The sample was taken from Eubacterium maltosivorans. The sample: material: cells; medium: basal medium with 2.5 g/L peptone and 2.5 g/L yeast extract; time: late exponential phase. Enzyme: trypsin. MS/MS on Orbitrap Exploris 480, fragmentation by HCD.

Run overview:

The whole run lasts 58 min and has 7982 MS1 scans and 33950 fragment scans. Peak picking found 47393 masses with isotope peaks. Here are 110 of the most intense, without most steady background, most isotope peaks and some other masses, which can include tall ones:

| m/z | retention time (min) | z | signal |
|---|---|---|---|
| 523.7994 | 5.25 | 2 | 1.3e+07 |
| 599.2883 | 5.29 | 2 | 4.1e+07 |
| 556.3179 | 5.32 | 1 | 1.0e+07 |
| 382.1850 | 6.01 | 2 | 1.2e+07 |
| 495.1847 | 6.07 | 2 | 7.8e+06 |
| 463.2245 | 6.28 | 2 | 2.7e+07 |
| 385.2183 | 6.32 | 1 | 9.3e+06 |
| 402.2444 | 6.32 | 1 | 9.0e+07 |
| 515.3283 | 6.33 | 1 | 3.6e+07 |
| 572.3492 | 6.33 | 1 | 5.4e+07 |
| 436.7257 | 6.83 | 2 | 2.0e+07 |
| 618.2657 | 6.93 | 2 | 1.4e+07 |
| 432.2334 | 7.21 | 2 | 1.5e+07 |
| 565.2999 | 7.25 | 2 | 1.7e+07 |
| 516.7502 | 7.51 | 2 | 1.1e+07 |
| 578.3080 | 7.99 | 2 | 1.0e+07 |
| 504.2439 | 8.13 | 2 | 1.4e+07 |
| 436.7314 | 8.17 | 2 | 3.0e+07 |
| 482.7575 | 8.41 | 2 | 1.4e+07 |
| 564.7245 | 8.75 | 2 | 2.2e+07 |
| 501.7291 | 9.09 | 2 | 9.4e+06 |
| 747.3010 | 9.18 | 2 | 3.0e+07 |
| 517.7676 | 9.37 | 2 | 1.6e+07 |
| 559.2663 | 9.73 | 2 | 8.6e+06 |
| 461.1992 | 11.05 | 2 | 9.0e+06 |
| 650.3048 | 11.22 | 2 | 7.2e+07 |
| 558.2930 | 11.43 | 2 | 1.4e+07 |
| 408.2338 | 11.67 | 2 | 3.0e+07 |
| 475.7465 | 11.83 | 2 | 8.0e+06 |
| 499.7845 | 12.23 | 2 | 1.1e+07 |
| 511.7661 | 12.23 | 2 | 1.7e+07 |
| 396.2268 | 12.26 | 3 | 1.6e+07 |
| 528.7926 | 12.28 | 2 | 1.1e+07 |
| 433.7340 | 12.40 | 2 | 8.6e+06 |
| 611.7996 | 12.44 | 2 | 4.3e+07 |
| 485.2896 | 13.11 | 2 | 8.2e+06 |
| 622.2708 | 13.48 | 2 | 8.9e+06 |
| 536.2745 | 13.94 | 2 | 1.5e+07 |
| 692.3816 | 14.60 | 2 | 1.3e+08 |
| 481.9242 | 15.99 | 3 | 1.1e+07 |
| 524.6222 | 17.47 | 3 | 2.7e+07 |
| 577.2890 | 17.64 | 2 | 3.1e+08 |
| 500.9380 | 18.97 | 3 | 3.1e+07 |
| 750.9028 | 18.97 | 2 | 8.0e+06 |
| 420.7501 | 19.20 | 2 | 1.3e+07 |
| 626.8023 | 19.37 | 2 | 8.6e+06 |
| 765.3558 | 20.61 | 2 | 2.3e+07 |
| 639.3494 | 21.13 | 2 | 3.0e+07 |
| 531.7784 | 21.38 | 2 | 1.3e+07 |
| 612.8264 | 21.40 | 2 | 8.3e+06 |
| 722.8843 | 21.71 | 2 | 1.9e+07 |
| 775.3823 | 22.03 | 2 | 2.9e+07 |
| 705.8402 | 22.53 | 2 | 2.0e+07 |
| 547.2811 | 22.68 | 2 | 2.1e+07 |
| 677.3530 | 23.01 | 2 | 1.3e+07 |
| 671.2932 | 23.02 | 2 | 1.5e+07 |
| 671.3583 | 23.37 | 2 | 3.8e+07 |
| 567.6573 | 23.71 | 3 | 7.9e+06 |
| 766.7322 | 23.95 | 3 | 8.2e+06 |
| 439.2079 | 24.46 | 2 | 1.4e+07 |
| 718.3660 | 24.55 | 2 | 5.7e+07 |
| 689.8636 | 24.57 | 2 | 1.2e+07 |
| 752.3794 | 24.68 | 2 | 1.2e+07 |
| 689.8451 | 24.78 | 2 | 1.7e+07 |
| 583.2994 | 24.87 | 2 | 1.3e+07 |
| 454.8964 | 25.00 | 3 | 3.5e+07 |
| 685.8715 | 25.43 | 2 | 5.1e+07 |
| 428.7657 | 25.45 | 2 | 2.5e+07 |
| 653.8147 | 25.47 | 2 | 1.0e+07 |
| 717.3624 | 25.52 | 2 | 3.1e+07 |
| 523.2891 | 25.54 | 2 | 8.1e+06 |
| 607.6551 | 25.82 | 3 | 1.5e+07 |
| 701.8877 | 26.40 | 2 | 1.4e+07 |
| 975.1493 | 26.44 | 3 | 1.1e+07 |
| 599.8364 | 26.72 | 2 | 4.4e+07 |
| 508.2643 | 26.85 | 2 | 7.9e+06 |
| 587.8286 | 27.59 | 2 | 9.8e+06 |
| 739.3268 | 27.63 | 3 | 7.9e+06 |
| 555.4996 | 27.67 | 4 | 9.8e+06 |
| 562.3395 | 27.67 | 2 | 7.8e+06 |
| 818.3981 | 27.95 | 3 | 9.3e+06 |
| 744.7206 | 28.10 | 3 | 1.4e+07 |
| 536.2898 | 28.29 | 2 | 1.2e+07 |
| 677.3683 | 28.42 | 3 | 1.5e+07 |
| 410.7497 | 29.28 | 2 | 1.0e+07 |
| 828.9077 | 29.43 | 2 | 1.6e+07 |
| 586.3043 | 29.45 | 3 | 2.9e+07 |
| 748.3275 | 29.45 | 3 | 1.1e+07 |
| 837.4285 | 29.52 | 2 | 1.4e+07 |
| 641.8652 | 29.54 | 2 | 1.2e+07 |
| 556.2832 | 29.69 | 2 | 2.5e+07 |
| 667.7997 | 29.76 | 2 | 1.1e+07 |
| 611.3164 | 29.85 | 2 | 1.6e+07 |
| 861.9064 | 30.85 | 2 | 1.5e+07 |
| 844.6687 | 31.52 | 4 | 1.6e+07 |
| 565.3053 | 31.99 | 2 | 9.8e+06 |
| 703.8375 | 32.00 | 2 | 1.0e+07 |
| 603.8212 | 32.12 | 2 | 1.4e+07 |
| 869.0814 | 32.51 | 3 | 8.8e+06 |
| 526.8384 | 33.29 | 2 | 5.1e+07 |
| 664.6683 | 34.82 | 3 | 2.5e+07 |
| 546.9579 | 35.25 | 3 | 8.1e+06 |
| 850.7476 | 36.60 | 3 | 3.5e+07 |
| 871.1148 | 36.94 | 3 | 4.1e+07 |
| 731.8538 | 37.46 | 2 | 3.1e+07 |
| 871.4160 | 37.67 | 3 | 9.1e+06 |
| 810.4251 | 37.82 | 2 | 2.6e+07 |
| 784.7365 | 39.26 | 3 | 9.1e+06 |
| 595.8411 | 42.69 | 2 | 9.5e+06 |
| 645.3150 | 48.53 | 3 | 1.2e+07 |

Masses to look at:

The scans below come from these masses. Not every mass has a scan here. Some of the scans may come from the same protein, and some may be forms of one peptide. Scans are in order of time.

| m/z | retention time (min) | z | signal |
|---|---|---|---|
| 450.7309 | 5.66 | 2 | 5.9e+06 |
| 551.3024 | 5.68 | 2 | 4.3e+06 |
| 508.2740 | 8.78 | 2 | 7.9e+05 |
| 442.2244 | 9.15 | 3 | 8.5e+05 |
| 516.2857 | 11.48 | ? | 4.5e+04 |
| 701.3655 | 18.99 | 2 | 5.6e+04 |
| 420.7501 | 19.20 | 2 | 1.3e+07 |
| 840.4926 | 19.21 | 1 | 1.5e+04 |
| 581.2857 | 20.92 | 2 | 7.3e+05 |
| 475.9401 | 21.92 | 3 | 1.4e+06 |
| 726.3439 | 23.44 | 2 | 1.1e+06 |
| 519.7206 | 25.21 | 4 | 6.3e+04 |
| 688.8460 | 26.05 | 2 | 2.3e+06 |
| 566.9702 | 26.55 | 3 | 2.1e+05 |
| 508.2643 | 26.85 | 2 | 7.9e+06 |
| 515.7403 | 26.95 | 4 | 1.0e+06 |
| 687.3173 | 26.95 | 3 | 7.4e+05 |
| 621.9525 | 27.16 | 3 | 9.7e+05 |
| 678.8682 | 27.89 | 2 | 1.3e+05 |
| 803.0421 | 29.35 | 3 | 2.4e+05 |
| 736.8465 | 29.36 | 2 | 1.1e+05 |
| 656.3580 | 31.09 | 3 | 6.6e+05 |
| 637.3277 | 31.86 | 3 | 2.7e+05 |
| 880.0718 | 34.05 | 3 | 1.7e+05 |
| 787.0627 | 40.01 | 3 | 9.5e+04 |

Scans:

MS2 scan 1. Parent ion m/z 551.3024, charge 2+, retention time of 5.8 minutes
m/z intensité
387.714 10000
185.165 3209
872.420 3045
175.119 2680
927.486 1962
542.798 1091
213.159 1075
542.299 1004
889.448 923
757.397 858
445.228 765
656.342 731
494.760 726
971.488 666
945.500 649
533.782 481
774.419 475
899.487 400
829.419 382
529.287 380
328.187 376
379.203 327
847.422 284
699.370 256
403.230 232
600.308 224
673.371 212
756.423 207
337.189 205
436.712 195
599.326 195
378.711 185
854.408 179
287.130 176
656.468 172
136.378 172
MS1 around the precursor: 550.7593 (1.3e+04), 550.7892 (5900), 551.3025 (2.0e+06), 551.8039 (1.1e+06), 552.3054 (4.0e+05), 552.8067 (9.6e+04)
Putative peptide: LVDTGGRVER (0.99)
Protein: Large ribosomal subunit protein bL31 (rpmE, A0A4P9CF31)
What each peak is: 175.119 y(1) | 403.230 y(3) | 673.371 y(6) | 337.189 y(6)(2+) | 774.419 y(7) | 387.714 y(7)(2+) | 889.448 y(8) | 445.228 y(8)(2+) | 494.760 y(9)(2+) | 213.159 b(2) | 328.187 b(3) | 699.370 b(7) | 927.486 b(9) | 287.130 y(2)-17 | 599.326 y(5)-17 | 656.342 y(6)-17 | 757.397 y(7)-17 | 378.711 y(7)-18(2+) | 379.203 y(7)-17(2+) | 872.420 y(8)-17 | 436.712 y(8)-17(2+) | 971.488 y(9)-17 | 185.165 a(2) | 899.487 a(9) | 542.299 parent-18(2+) | 542.798 parent-18(2+) M+1

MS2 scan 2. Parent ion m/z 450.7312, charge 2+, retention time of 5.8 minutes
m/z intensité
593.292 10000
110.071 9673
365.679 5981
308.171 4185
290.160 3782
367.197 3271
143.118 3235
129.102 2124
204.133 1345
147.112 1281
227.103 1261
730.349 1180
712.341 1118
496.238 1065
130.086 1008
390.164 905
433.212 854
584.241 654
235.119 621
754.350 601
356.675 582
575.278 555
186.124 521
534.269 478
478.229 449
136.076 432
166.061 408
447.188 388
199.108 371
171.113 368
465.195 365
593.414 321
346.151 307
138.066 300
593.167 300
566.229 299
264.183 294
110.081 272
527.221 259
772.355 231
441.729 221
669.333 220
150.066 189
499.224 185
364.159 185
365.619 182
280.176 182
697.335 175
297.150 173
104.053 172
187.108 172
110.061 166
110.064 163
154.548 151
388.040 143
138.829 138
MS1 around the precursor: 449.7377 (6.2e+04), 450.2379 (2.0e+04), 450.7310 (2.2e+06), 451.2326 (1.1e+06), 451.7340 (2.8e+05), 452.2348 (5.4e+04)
Putative peptide: GIHPEYGK (0.99)
Protein: Large ribosomal subunit protein bL31 (rpmE, A0A4P9CF31)
What each peak is: 147.112 y(1) | 204.133 y(2) | 367.197 y(3) | 496.238 y(4) | 593.292 y(5) | 297.150 y(5)(2+) | 730.349 y(6) | 365.679 y(6)(2+) | 171.113 b(2) | 308.171 b(3) | 534.269 b(5) | 697.335 b(6) | 754.350 b(7) | 129.102 y(1)-18 | 130.086 y(1)-17 | 186.124 y(2)-18 | 187.108 y(2)-17 | 478.229 y(4)-18 | 575.278 y(5)-18 | 712.341 y(6)-18 | 356.675 y(6)-18(2+) | 290.160 b(3)-18 | 143.118 a(2) | 280.176 a(3) | 669.333 a(6) | 441.729 parent-18(2+) | 199.108 PE-28 internal | 227.103 PE internal | 235.119 HP internal | 346.151 HPE-18 internal | 364.159 HPE internal | 390.164 PEY internal | 447.188 PEYG internal | 527.221 HPEY internal | 110.071 imm(H) | 136.076 imm(Y)

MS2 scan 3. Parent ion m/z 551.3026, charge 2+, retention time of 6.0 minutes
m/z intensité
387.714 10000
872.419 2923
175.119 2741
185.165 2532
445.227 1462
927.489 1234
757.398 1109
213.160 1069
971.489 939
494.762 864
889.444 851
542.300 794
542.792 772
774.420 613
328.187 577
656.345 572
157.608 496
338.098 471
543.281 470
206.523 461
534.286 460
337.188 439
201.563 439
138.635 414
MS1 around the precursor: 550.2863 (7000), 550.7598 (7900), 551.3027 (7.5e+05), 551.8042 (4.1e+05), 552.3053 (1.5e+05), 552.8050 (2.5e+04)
The same precursor as scan 1 and at about the same time. The peaks in common include scan 1's b(9), y(1), y(6)(2+), y(7), y(7)(2+), y(8), y(8)(2+) and y(9)(2+).
Putative peptide: LVDTGGRVER (0.99)
Protein: Large ribosomal subunit protein bL31 (rpmE, A0A4P9CF31)
What each peak is: 175.119 y(1) | 337.188 y(6)(2+) | 774.420 y(7) | 387.714 y(7)(2+) | 889.444 y(8) | 445.227 y(8)(2+) | 494.762 y(9)(2+) | 213.160 b(2) | 328.187 b(3) | 543.281 b(6) | 927.489 b(9) | 656.345 y(6)-17 | 757.398 y(7)-17 | 872.419 y(8)-17 | 971.489 y(9)-17 | 185.165 a(2) | 542.300 parent-18(2+) | 542.792 parent-17(2+)

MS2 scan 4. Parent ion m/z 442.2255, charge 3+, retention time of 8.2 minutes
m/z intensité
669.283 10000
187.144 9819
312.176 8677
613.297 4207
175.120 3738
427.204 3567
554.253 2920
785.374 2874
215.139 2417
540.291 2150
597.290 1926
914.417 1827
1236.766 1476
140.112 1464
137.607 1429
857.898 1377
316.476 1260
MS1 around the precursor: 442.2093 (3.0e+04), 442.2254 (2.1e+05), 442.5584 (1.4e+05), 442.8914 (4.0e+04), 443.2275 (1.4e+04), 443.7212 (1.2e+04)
Putative peptide: VDRPESTLDHR (0.99)
Protein: DUF1015 domain-containing protein (CPZ25_016595, A0A4P9CDU8)
What each peak is: 175.120 y(1) | 312.176 y(2) | 427.204 y(3) | 540.291 y(4) | 613.297 y(10)(2+) | 597.290 b(5) | 785.374 b(7) | 187.144 TL-28 internal | 215.139 TL internal

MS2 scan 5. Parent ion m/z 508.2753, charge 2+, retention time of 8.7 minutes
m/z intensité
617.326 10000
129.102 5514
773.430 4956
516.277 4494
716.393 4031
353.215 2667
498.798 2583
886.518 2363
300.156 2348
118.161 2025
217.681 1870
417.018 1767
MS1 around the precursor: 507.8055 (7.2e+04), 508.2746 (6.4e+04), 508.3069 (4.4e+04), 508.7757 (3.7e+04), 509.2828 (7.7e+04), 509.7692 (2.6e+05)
Putative peptide: EGLVTGGTGPK (0.90)
Protein: (4Fe-4S)-binding protein (CPZ25_012140, A0A4P9CB53)
What each peak is: 516.277 y(6) | 617.326 y(7) | 716.393 y(8) | 300.156 b(3) | 129.102 y(1)-18

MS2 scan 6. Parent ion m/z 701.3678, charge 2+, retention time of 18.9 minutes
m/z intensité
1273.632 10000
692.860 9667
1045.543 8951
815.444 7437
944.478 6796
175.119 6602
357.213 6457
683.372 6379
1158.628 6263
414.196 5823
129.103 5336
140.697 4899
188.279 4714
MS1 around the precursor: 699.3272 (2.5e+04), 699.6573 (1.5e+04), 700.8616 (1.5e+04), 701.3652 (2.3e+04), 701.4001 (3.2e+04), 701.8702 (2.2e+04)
Putative peptide: KDLTENEVNALR (0.99)
Protein: Small ribosomal subunit protein uS13 (rpsM, A0A4P9C8H4)
What each peak is: 175.119 y(1) | 815.444 y(7) | 944.478 y(8) | 1045.543 y(9) | 1158.628 y(10) | 1273.632 y(11) | 357.213 b(3) | 683.372 y(6)-18 | 692.860 parent-17(2+)

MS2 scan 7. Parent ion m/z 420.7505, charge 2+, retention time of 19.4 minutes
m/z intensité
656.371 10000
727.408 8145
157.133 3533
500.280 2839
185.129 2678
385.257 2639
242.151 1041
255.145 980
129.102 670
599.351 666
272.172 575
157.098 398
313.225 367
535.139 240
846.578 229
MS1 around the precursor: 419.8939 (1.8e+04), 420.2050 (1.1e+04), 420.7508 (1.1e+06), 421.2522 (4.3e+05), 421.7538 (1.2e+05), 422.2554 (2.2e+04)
Putative peptide: IAGVDLPR (0.99)
Protein: Small ribosomal subunit protein uS13 (rpsM, A0A4P9C8H4)
What each peak is: 272.172 y(2) | 385.257 y(3) | 500.280 y(4) | 599.351 y(5) | 656.371 y(6) | 727.408 y(7) | 185.129 b(2) | 242.151 b(3) | 255.145 y(2)-17 | 157.133 a(2) | 129.102 GV-28 internal | 157.098 GV internal

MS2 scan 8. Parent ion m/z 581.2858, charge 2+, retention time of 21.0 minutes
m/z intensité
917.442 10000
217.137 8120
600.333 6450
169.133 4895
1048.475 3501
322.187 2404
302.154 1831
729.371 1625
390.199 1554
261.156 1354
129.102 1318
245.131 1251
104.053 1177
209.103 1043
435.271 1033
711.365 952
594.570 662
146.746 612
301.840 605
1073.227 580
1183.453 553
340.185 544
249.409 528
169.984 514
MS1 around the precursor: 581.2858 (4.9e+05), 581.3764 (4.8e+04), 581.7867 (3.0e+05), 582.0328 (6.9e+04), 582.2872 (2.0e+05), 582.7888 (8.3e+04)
Putative peptide: IMGMEPIEGGK (0.99)
Protein: Elongation factor G (fusA, A0A4P9CBN8)
What each peak is: 261.156 y(3) | 390.199 y(4) | 600.333 y(6) | 729.371 y(7) | 917.442 y(9) | 1048.475 y(10) | 245.131 b(2) | 302.154 b(3) | 129.102 y(1)-18 | 711.365 y(7)-18 | 217.137 a(2) | 340.185 EPI internal | 104.053 imm(M)

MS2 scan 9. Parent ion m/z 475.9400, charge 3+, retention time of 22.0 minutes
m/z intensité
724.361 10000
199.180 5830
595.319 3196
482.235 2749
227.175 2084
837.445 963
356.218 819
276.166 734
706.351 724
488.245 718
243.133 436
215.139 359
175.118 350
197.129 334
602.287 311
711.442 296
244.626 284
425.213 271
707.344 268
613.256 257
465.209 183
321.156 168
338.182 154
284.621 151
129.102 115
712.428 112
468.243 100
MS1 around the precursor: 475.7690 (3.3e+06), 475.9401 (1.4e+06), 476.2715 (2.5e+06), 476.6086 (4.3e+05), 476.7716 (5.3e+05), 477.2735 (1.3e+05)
Putative peptide: ILKELNINPDTR (0.99)
Protein: Small ribosomal subunit protein uS13 (rpsM, A0A4P9C8H4)
What each peak is: 175.118 y(1) | 276.166 y(2) | 488.245 y(4) | 244.626 y(4)(2+) | 602.287 y(5) | 227.175 b(2) | 711.442 b(6) | 199.180 a(2)
Probably mixed in: LIEIGSYR (2+, m/z 475.77): 338.182 y(2) | 356.218 b(3) | 425.213 y(3) | 482.235 y(4) | 595.319 y(5) | 724.361 y(6) | 837.445 y(7)

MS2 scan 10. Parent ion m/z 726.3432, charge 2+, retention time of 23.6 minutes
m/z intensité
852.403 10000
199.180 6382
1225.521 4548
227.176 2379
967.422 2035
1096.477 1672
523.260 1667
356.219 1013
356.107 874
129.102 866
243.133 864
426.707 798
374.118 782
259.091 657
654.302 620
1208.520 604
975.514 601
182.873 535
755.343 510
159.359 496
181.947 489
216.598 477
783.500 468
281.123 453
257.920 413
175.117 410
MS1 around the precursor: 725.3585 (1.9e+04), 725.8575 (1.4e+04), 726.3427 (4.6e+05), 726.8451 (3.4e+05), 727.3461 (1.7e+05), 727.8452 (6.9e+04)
Putative peptide: LIEEDPTMSFNR (0.99)
Protein: Elongation factor G (fusA, A0A4P9CBN8)
What each peak is: 175.117 y(1) | 523.260 y(4) | 654.302 y(5) | 755.343 y(6) | 852.403 y(7) | 426.707 y(7)(2+) | 967.422 y(8) | 1096.477 y(9) | 1225.521 y(10) | 227.176 b(2) | 356.219 b(3) | 199.180 a(2) | 243.133 IE internal | 259.091 EE internal | 356.107 EED-18 internal | 374.118 EED internal

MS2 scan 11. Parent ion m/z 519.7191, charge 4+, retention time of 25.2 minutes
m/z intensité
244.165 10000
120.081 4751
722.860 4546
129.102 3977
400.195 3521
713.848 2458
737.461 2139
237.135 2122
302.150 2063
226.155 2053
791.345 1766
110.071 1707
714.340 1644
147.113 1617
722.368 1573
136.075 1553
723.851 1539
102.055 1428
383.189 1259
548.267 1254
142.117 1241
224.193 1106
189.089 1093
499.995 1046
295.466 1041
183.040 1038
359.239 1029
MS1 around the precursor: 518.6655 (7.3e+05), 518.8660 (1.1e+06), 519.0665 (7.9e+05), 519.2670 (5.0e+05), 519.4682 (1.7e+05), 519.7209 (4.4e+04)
Putative peptide: no confident match

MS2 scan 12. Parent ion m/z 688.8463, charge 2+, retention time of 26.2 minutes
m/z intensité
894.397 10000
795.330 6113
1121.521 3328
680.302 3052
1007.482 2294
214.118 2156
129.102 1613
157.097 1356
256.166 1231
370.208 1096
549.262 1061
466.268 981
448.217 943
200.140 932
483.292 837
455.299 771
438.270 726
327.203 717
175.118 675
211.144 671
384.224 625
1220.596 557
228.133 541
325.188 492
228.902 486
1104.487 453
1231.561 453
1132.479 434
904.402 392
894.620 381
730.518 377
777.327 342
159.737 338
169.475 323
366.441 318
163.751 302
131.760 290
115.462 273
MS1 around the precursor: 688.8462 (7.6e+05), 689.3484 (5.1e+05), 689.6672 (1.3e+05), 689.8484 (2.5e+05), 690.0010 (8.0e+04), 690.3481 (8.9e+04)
Putative peptide: GVVNIVDMTGSER (0.99)
Protein: Elongation factor G (fusA, A0A4P9CBN8)
What each peak is: 175.118 y(1) | 448.217 y(4) | 549.262 y(5) | 680.302 y(6) | 795.330 y(7) | 894.397 y(8) | 1007.482 y(9) | 1121.521 y(10) | 1220.596 y(11) | 157.097 b(2) | 256.166 b(3) | 370.208 b(4) | 483.292 b(5) | 466.268 b(5)-17 | 129.102 a(2) | 455.299 a(5) | 200.140 NI-28 internal | 214.118 VN internal | 228.133 NI internal | 327.203 VNI internal

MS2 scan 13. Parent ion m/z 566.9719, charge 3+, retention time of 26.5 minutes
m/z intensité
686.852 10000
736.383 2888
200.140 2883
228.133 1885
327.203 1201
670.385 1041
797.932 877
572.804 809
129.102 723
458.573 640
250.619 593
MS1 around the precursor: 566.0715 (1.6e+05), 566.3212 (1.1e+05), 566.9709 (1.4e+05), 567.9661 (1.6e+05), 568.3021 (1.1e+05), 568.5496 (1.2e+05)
Putative peptide: NLVPMVIEQTGRGER (0.60); other (0.40)
Protein: ATP-dependent Clp protease proteolytic subunit (clpP, A0A4P9CDD2), if the peptide is right
What each peak is: 572.804 y(10)(2+) | 686.852 y(12)(2+) | 736.383 y(13)(2+) | 228.133 b(2) | 327.203 b(3) | 200.140 a(2)

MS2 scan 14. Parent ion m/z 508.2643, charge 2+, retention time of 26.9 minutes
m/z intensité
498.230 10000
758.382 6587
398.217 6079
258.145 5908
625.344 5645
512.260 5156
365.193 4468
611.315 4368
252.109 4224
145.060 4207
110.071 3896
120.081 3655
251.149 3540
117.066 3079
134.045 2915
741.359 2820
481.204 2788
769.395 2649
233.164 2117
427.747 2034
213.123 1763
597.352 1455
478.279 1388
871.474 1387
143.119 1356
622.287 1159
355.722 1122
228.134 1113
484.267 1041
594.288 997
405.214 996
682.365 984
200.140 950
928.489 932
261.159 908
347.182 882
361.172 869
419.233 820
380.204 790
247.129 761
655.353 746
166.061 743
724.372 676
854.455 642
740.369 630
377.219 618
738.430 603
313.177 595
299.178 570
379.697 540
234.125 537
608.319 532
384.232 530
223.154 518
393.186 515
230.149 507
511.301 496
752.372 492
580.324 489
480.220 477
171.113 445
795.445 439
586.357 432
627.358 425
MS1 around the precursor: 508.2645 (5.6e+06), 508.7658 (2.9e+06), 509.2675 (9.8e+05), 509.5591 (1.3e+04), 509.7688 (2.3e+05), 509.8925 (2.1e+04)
Putative peptide: SGLFIHNLD (0.99)
Protein: DUF1015 domain-containing protein (CPZ25_016595, A0A4P9CDU8)
What each peak is: 134.045 y(1) | 247.129 y(2) | 361.172 y(3) | 498.230 y(4) | 611.315 y(5) | 758.382 y(6) | 379.697 y(6)(2+) | 871.474 y(7) | 928.489 y(8) | 145.060 b(2) | 258.145 b(3) | 405.214 b(4) | 655.353 b(6) | 769.395 b(7) | 480.220 y(4)-18 | 481.204 y(4)-17 | 594.288 y(5)-17 | 740.369 y(6)-18 | 741.359 y(6)-17 | 752.372 b(7)-17 | 117.066 a(2) | 230.149 a(3) | 377.219 a(4) | 627.358 a(6) | 143.119 GL-28 internal | 171.113 GL internal | 200.140 NL-28 internal | 223.154 IH-28 internal | 228.134 NL internal | 233.164 LF-28 internal | 251.149 IH internal | 252.109 HN internal | 261.159 LF internal | 365.193 IHN internal | 398.217 FIH internal | 478.279 IHNL internal | 511.301 LFIH internal | 512.260 FIHN internal | 110.071 imm(H) | 120.081 imm(F)

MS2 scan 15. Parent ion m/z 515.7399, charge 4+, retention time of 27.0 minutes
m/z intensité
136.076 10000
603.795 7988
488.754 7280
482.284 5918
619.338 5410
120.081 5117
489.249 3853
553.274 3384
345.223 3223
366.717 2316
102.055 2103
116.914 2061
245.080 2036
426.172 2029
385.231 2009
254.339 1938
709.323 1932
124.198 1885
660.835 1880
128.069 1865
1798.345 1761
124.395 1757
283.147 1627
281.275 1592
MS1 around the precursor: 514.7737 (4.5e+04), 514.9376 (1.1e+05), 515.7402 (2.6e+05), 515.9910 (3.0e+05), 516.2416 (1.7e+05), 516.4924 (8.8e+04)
Putative peptide: YFDGEELTEDEIHHGIR (0.99)
Protein: Elongation factor G (fusA, A0A4P9CBN8)
What each peak is: 345.223 y(3) | 482.284 y(4) | 619.338 y(5) | 366.717 y(6)(2+) | 488.754 y(8)(2+) | 553.274 y(9)(2+) | 603.795 y(10)(2+) | 426.172 b(3) | 283.147 a(2) | 102.055 imm(E) | 120.081 imm(F) | 136.076 imm(Y)

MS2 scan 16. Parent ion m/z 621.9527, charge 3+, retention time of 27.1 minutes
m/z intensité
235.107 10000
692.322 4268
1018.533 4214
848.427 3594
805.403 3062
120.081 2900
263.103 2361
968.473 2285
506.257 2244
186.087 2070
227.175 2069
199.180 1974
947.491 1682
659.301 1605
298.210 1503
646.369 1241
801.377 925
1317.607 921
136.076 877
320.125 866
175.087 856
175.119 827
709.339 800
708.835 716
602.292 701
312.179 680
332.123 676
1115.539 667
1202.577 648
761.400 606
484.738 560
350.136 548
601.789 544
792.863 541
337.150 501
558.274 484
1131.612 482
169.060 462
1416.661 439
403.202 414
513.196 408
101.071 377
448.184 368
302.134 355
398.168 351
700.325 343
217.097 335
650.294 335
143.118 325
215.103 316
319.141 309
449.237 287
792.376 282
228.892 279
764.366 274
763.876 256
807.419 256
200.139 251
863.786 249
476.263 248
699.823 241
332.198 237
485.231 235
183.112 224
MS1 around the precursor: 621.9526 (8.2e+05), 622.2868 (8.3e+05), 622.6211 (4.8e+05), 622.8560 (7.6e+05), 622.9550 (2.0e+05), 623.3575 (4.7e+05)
Putative peptide: DFGQVDSFYIADGHHR (0.99)
Protein: DUF1015 domain-containing protein (CPZ25_016595, A0A4P9CDU8)
What each peak is: 175.119 y(1) | 312.179 y(2) | 449.237 y(3) | 506.257 y(4) | 692.322 y(6) | 805.403 y(7) | 403.202 y(7)(2+) | 968.473 y(8) | 484.738 y(8)(2+) | 1115.539 y(9) | 558.274 y(9)(2+) | 1202.577 y(10) | 601.789 y(10)(2+) | 1317.607 y(11) | 659.301 y(11)(2+) | 1416.661 y(12) | 708.835 y(12)(2+) | 801.377 y(14)(2+) | 263.103 b(2) | 320.125 b(3) | 448.184 b(4) | 650.294 y(11)-18(2+) | 699.823 y(12)-18(2+) | 700.325 y(12)-17(2+) | 792.376 y(14)-18(2+) | 792.863 y(14)-17(2+) | 235.107 a(2) | 186.087 GQ internal | 215.103 VD internal | 302.134 VDS internal | 332.123 DSF-18 internal | 350.136 DSF internal | 513.196 DSFY internal | 101.071 imm(Q) | 120.081 imm(F) | 136.076 imm(Y) | 602.292 y(10)(2+) M+1 | 709.339 y(12)(2+) M+1
Probably mixed in: ILAVSDGIMVAR (2+, m/z 622.86): 227.175 b(2) | 298.210 b(3) | 476.263 y(4) | 646.369 y(6) | 761.400 y(7) | 848.427 y(8) | 1018.533 y(10)

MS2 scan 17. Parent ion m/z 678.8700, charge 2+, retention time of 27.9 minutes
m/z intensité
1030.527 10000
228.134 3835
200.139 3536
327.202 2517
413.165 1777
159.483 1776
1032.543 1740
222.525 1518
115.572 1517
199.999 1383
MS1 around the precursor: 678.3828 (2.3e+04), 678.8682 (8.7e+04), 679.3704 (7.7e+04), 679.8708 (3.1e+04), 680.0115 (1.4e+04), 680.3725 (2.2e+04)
Putative peptide: NLVPMVIEQTGR (0.60); other (0.40)
Protein: ATP-dependent Clp protease proteolytic subunit (clpP, A0A4P9CDD2), if the peptide is right
What each peak is: 1030.527 y(9) | 228.134 b(2) | 327.202 b(3) | 200.139 a(2)

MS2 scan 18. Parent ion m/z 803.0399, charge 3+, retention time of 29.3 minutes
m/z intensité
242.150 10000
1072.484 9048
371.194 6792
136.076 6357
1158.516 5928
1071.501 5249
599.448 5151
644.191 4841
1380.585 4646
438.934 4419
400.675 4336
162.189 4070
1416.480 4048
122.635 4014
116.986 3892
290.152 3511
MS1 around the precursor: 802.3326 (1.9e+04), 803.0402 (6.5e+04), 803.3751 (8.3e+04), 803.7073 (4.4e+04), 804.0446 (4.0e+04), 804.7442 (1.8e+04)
Putative peptide: LQEIVTDETGYSPELEGMMHK (0.60); other (0.40)
Protein: Leucine--tRNA ligase (leuS, A0A4P9C6Z3), if the peptide is right
What each peak is: 1071.501 y(9) | 1158.516 y(10) | 242.150 b(2) | 371.194 b(3) | 136.076 imm(Y)

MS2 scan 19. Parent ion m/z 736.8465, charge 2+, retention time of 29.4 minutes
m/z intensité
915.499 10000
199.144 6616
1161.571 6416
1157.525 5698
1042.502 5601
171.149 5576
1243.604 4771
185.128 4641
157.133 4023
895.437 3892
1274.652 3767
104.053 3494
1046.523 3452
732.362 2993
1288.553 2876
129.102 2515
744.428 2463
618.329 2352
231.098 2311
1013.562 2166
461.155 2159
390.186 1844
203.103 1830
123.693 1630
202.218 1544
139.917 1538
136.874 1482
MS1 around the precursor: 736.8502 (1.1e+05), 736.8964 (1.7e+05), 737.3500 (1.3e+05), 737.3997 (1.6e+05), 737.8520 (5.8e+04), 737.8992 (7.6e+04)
Putative peptide: ALMDFYNDNTIR (0.99)
Protein: LD-carboxypeptidase (CPZ25_012765, A0A4P9C9D2)
What each peak is: 618.329 y(5) | 732.362 y(6) | 895.437 y(7) | 1042.502 y(8) | 1157.525 y(9) | 1288.553 y(10) | 185.128 b(2) | 157.133 a(2) | 104.053 imm(M)

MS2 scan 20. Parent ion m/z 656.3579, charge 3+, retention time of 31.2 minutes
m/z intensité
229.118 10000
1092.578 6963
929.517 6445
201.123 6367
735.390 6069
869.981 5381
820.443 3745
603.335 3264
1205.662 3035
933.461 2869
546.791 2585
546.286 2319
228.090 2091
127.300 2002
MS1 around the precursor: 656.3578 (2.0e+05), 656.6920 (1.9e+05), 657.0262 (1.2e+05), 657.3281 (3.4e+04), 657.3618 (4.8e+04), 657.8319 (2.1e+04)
Putative peptide: VEVGLTYIYGIGRPTSNK (0.90)
Protein: Small ribosomal subunit protein uS13 (rpsM, A0A4P9C8H4)
What each peak is: 546.286 y(5) | 929.517 y(9) | 1092.578 y(10) | 546.791 y(10)(2+) | 1205.662 y(11) | 603.335 y(11)(2+) | 735.390 y(13)(2+) | 820.443 y(15)(2+) | 869.981 y(16)(2+) | 229.118 b(2) | 201.123 a(2)

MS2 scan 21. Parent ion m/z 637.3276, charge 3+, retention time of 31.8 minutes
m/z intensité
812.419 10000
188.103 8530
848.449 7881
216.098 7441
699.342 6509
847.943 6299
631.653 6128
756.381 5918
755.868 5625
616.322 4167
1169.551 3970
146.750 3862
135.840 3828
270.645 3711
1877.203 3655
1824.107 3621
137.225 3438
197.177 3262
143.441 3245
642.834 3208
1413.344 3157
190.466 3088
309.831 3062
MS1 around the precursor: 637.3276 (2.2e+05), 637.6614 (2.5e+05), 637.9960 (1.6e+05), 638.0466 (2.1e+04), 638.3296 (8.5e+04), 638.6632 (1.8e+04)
Putative peptide: NTALLDILEHC(+71.04)PDEKK (0.35); other (0.65)
Protein: XRE family transcriptional regulator (CPZ25_016775, A0A4P9CB94), if the peptide is right
What each peak is: 616.322 y(5) | 1169.551 y(9) | 699.342 y(11)(2+) | 755.868 y(12)(2+) | 812.419 y(13)(2+) | 847.943 y(14)(2+) | 216.098 b(2) | 188.103 a(2) | 631.653 parent-17(3+) | 848.449 y(14)(2+) M+1

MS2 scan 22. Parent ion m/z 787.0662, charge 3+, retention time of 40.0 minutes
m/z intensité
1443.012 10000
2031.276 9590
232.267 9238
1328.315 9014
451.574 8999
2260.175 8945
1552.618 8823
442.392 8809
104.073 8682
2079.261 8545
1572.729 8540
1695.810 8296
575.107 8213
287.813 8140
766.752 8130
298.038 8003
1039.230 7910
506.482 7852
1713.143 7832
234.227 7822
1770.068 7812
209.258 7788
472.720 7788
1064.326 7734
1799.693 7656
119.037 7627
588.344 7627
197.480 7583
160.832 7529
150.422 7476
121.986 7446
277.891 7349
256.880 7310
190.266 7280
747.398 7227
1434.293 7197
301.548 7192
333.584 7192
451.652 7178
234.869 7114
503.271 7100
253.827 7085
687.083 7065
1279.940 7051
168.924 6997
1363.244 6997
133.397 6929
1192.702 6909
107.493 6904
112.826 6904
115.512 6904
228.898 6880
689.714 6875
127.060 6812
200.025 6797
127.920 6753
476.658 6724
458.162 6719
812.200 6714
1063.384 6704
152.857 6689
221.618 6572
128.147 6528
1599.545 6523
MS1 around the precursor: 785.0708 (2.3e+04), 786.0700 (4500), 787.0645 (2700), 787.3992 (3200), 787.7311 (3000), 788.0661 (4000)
Putative peptide: not identified

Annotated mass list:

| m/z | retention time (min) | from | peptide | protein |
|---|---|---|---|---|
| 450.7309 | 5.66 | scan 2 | GIHPEYGK | rpmE |
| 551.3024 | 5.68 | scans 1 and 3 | LVDTGGRVER | rpmE |
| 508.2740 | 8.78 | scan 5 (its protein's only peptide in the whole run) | EGLVTGGTGPK | (4Fe-4S)-binding protein (A0A4P9CB53) (rests on one peptide) |
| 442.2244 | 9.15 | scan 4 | VDRPESTLDHR | DUF1015 domain-containing protein (A0A4P9CDU8) |
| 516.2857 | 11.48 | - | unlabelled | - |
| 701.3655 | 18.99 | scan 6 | KDLTENEVNALR | rpsM |
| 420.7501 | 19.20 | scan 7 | IAGVDLPR | rpsM |
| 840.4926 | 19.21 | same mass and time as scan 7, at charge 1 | IAGVDLPR | rpsM |
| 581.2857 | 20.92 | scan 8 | IMGMEPIEGGK | fusA |
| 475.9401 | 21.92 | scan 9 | ILKELNINPDTR | rpsM |
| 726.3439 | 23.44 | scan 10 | LIEEDPTMSFNR | fusA |
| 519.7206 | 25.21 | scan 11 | unlabelled | - |
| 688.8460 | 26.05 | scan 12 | GVVNIVDMTGSER | fusA |
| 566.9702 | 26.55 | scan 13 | NLVPMVIEQTGRGER (uncertain) | clpP, if the peptide is right |
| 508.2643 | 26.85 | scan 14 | SGLFIHNLD | DUF1015 domain-containing protein (A0A4P9CDU8) |
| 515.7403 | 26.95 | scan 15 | YFDGEELTEDEIHHGIR | fusA |
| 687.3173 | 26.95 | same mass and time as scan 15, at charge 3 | YFDGEELTEDEIHHGIR | fusA |
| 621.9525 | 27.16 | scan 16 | DFGQVDSFYIADGHHR | DUF1015 domain-containing protein (A0A4P9CDU8) |
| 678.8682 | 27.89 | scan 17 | NLVPMVIEQTGR (uncertain) | clpP, if the peptide is right |
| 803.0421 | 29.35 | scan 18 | LQEIVTDETGYSPELEGMMHK (uncertain) | leuS, if the peptide is right |
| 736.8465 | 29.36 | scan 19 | ALMDFYNDNTIR | LD-carboxypeptidase (A0A4P9C9D2) |
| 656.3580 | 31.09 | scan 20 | VEVGLTYIYGIGRPTSNK | rpsM |
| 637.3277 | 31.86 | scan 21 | NTALLDILEHC(+71.04)PDEKK (only a guess) | XRE family transcriptional regulator (A0A4P9CB94), if the peptide is right |
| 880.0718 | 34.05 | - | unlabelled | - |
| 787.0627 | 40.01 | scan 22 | unlabelled | - |

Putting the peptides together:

- Scans 1, 2 and 3: 2 peptides of Large ribosomal subunit protein bL31 (rpmE, A0A4P9CF31). These scans cover residues 4-11 and 49-58 of its 68 residues.
- Scans 4, 14 and 16: 3 peptides of DUF1015 domain-containing protein (CPZ25_016595, A0A4P9CDU8). These scans cover residues 47-57, 198-213 and 405-413 of its 413 residues.
- Scans 6, 7, 9 and 20: 4 peptides of Small ribosomal subunit protein uS13 (rpsM, A0A4P9C8H4). These scans cover residues 4-11, 15-44 and 46-57 of its 122 residues.
- Scans 8, 10, 12 and 15: 4 peptides of Elongation factor G (fusA, A0A4P9CBN8). These scans cover residues 173-185, 225-241, 425-436 and 626-636 of its 694 residues.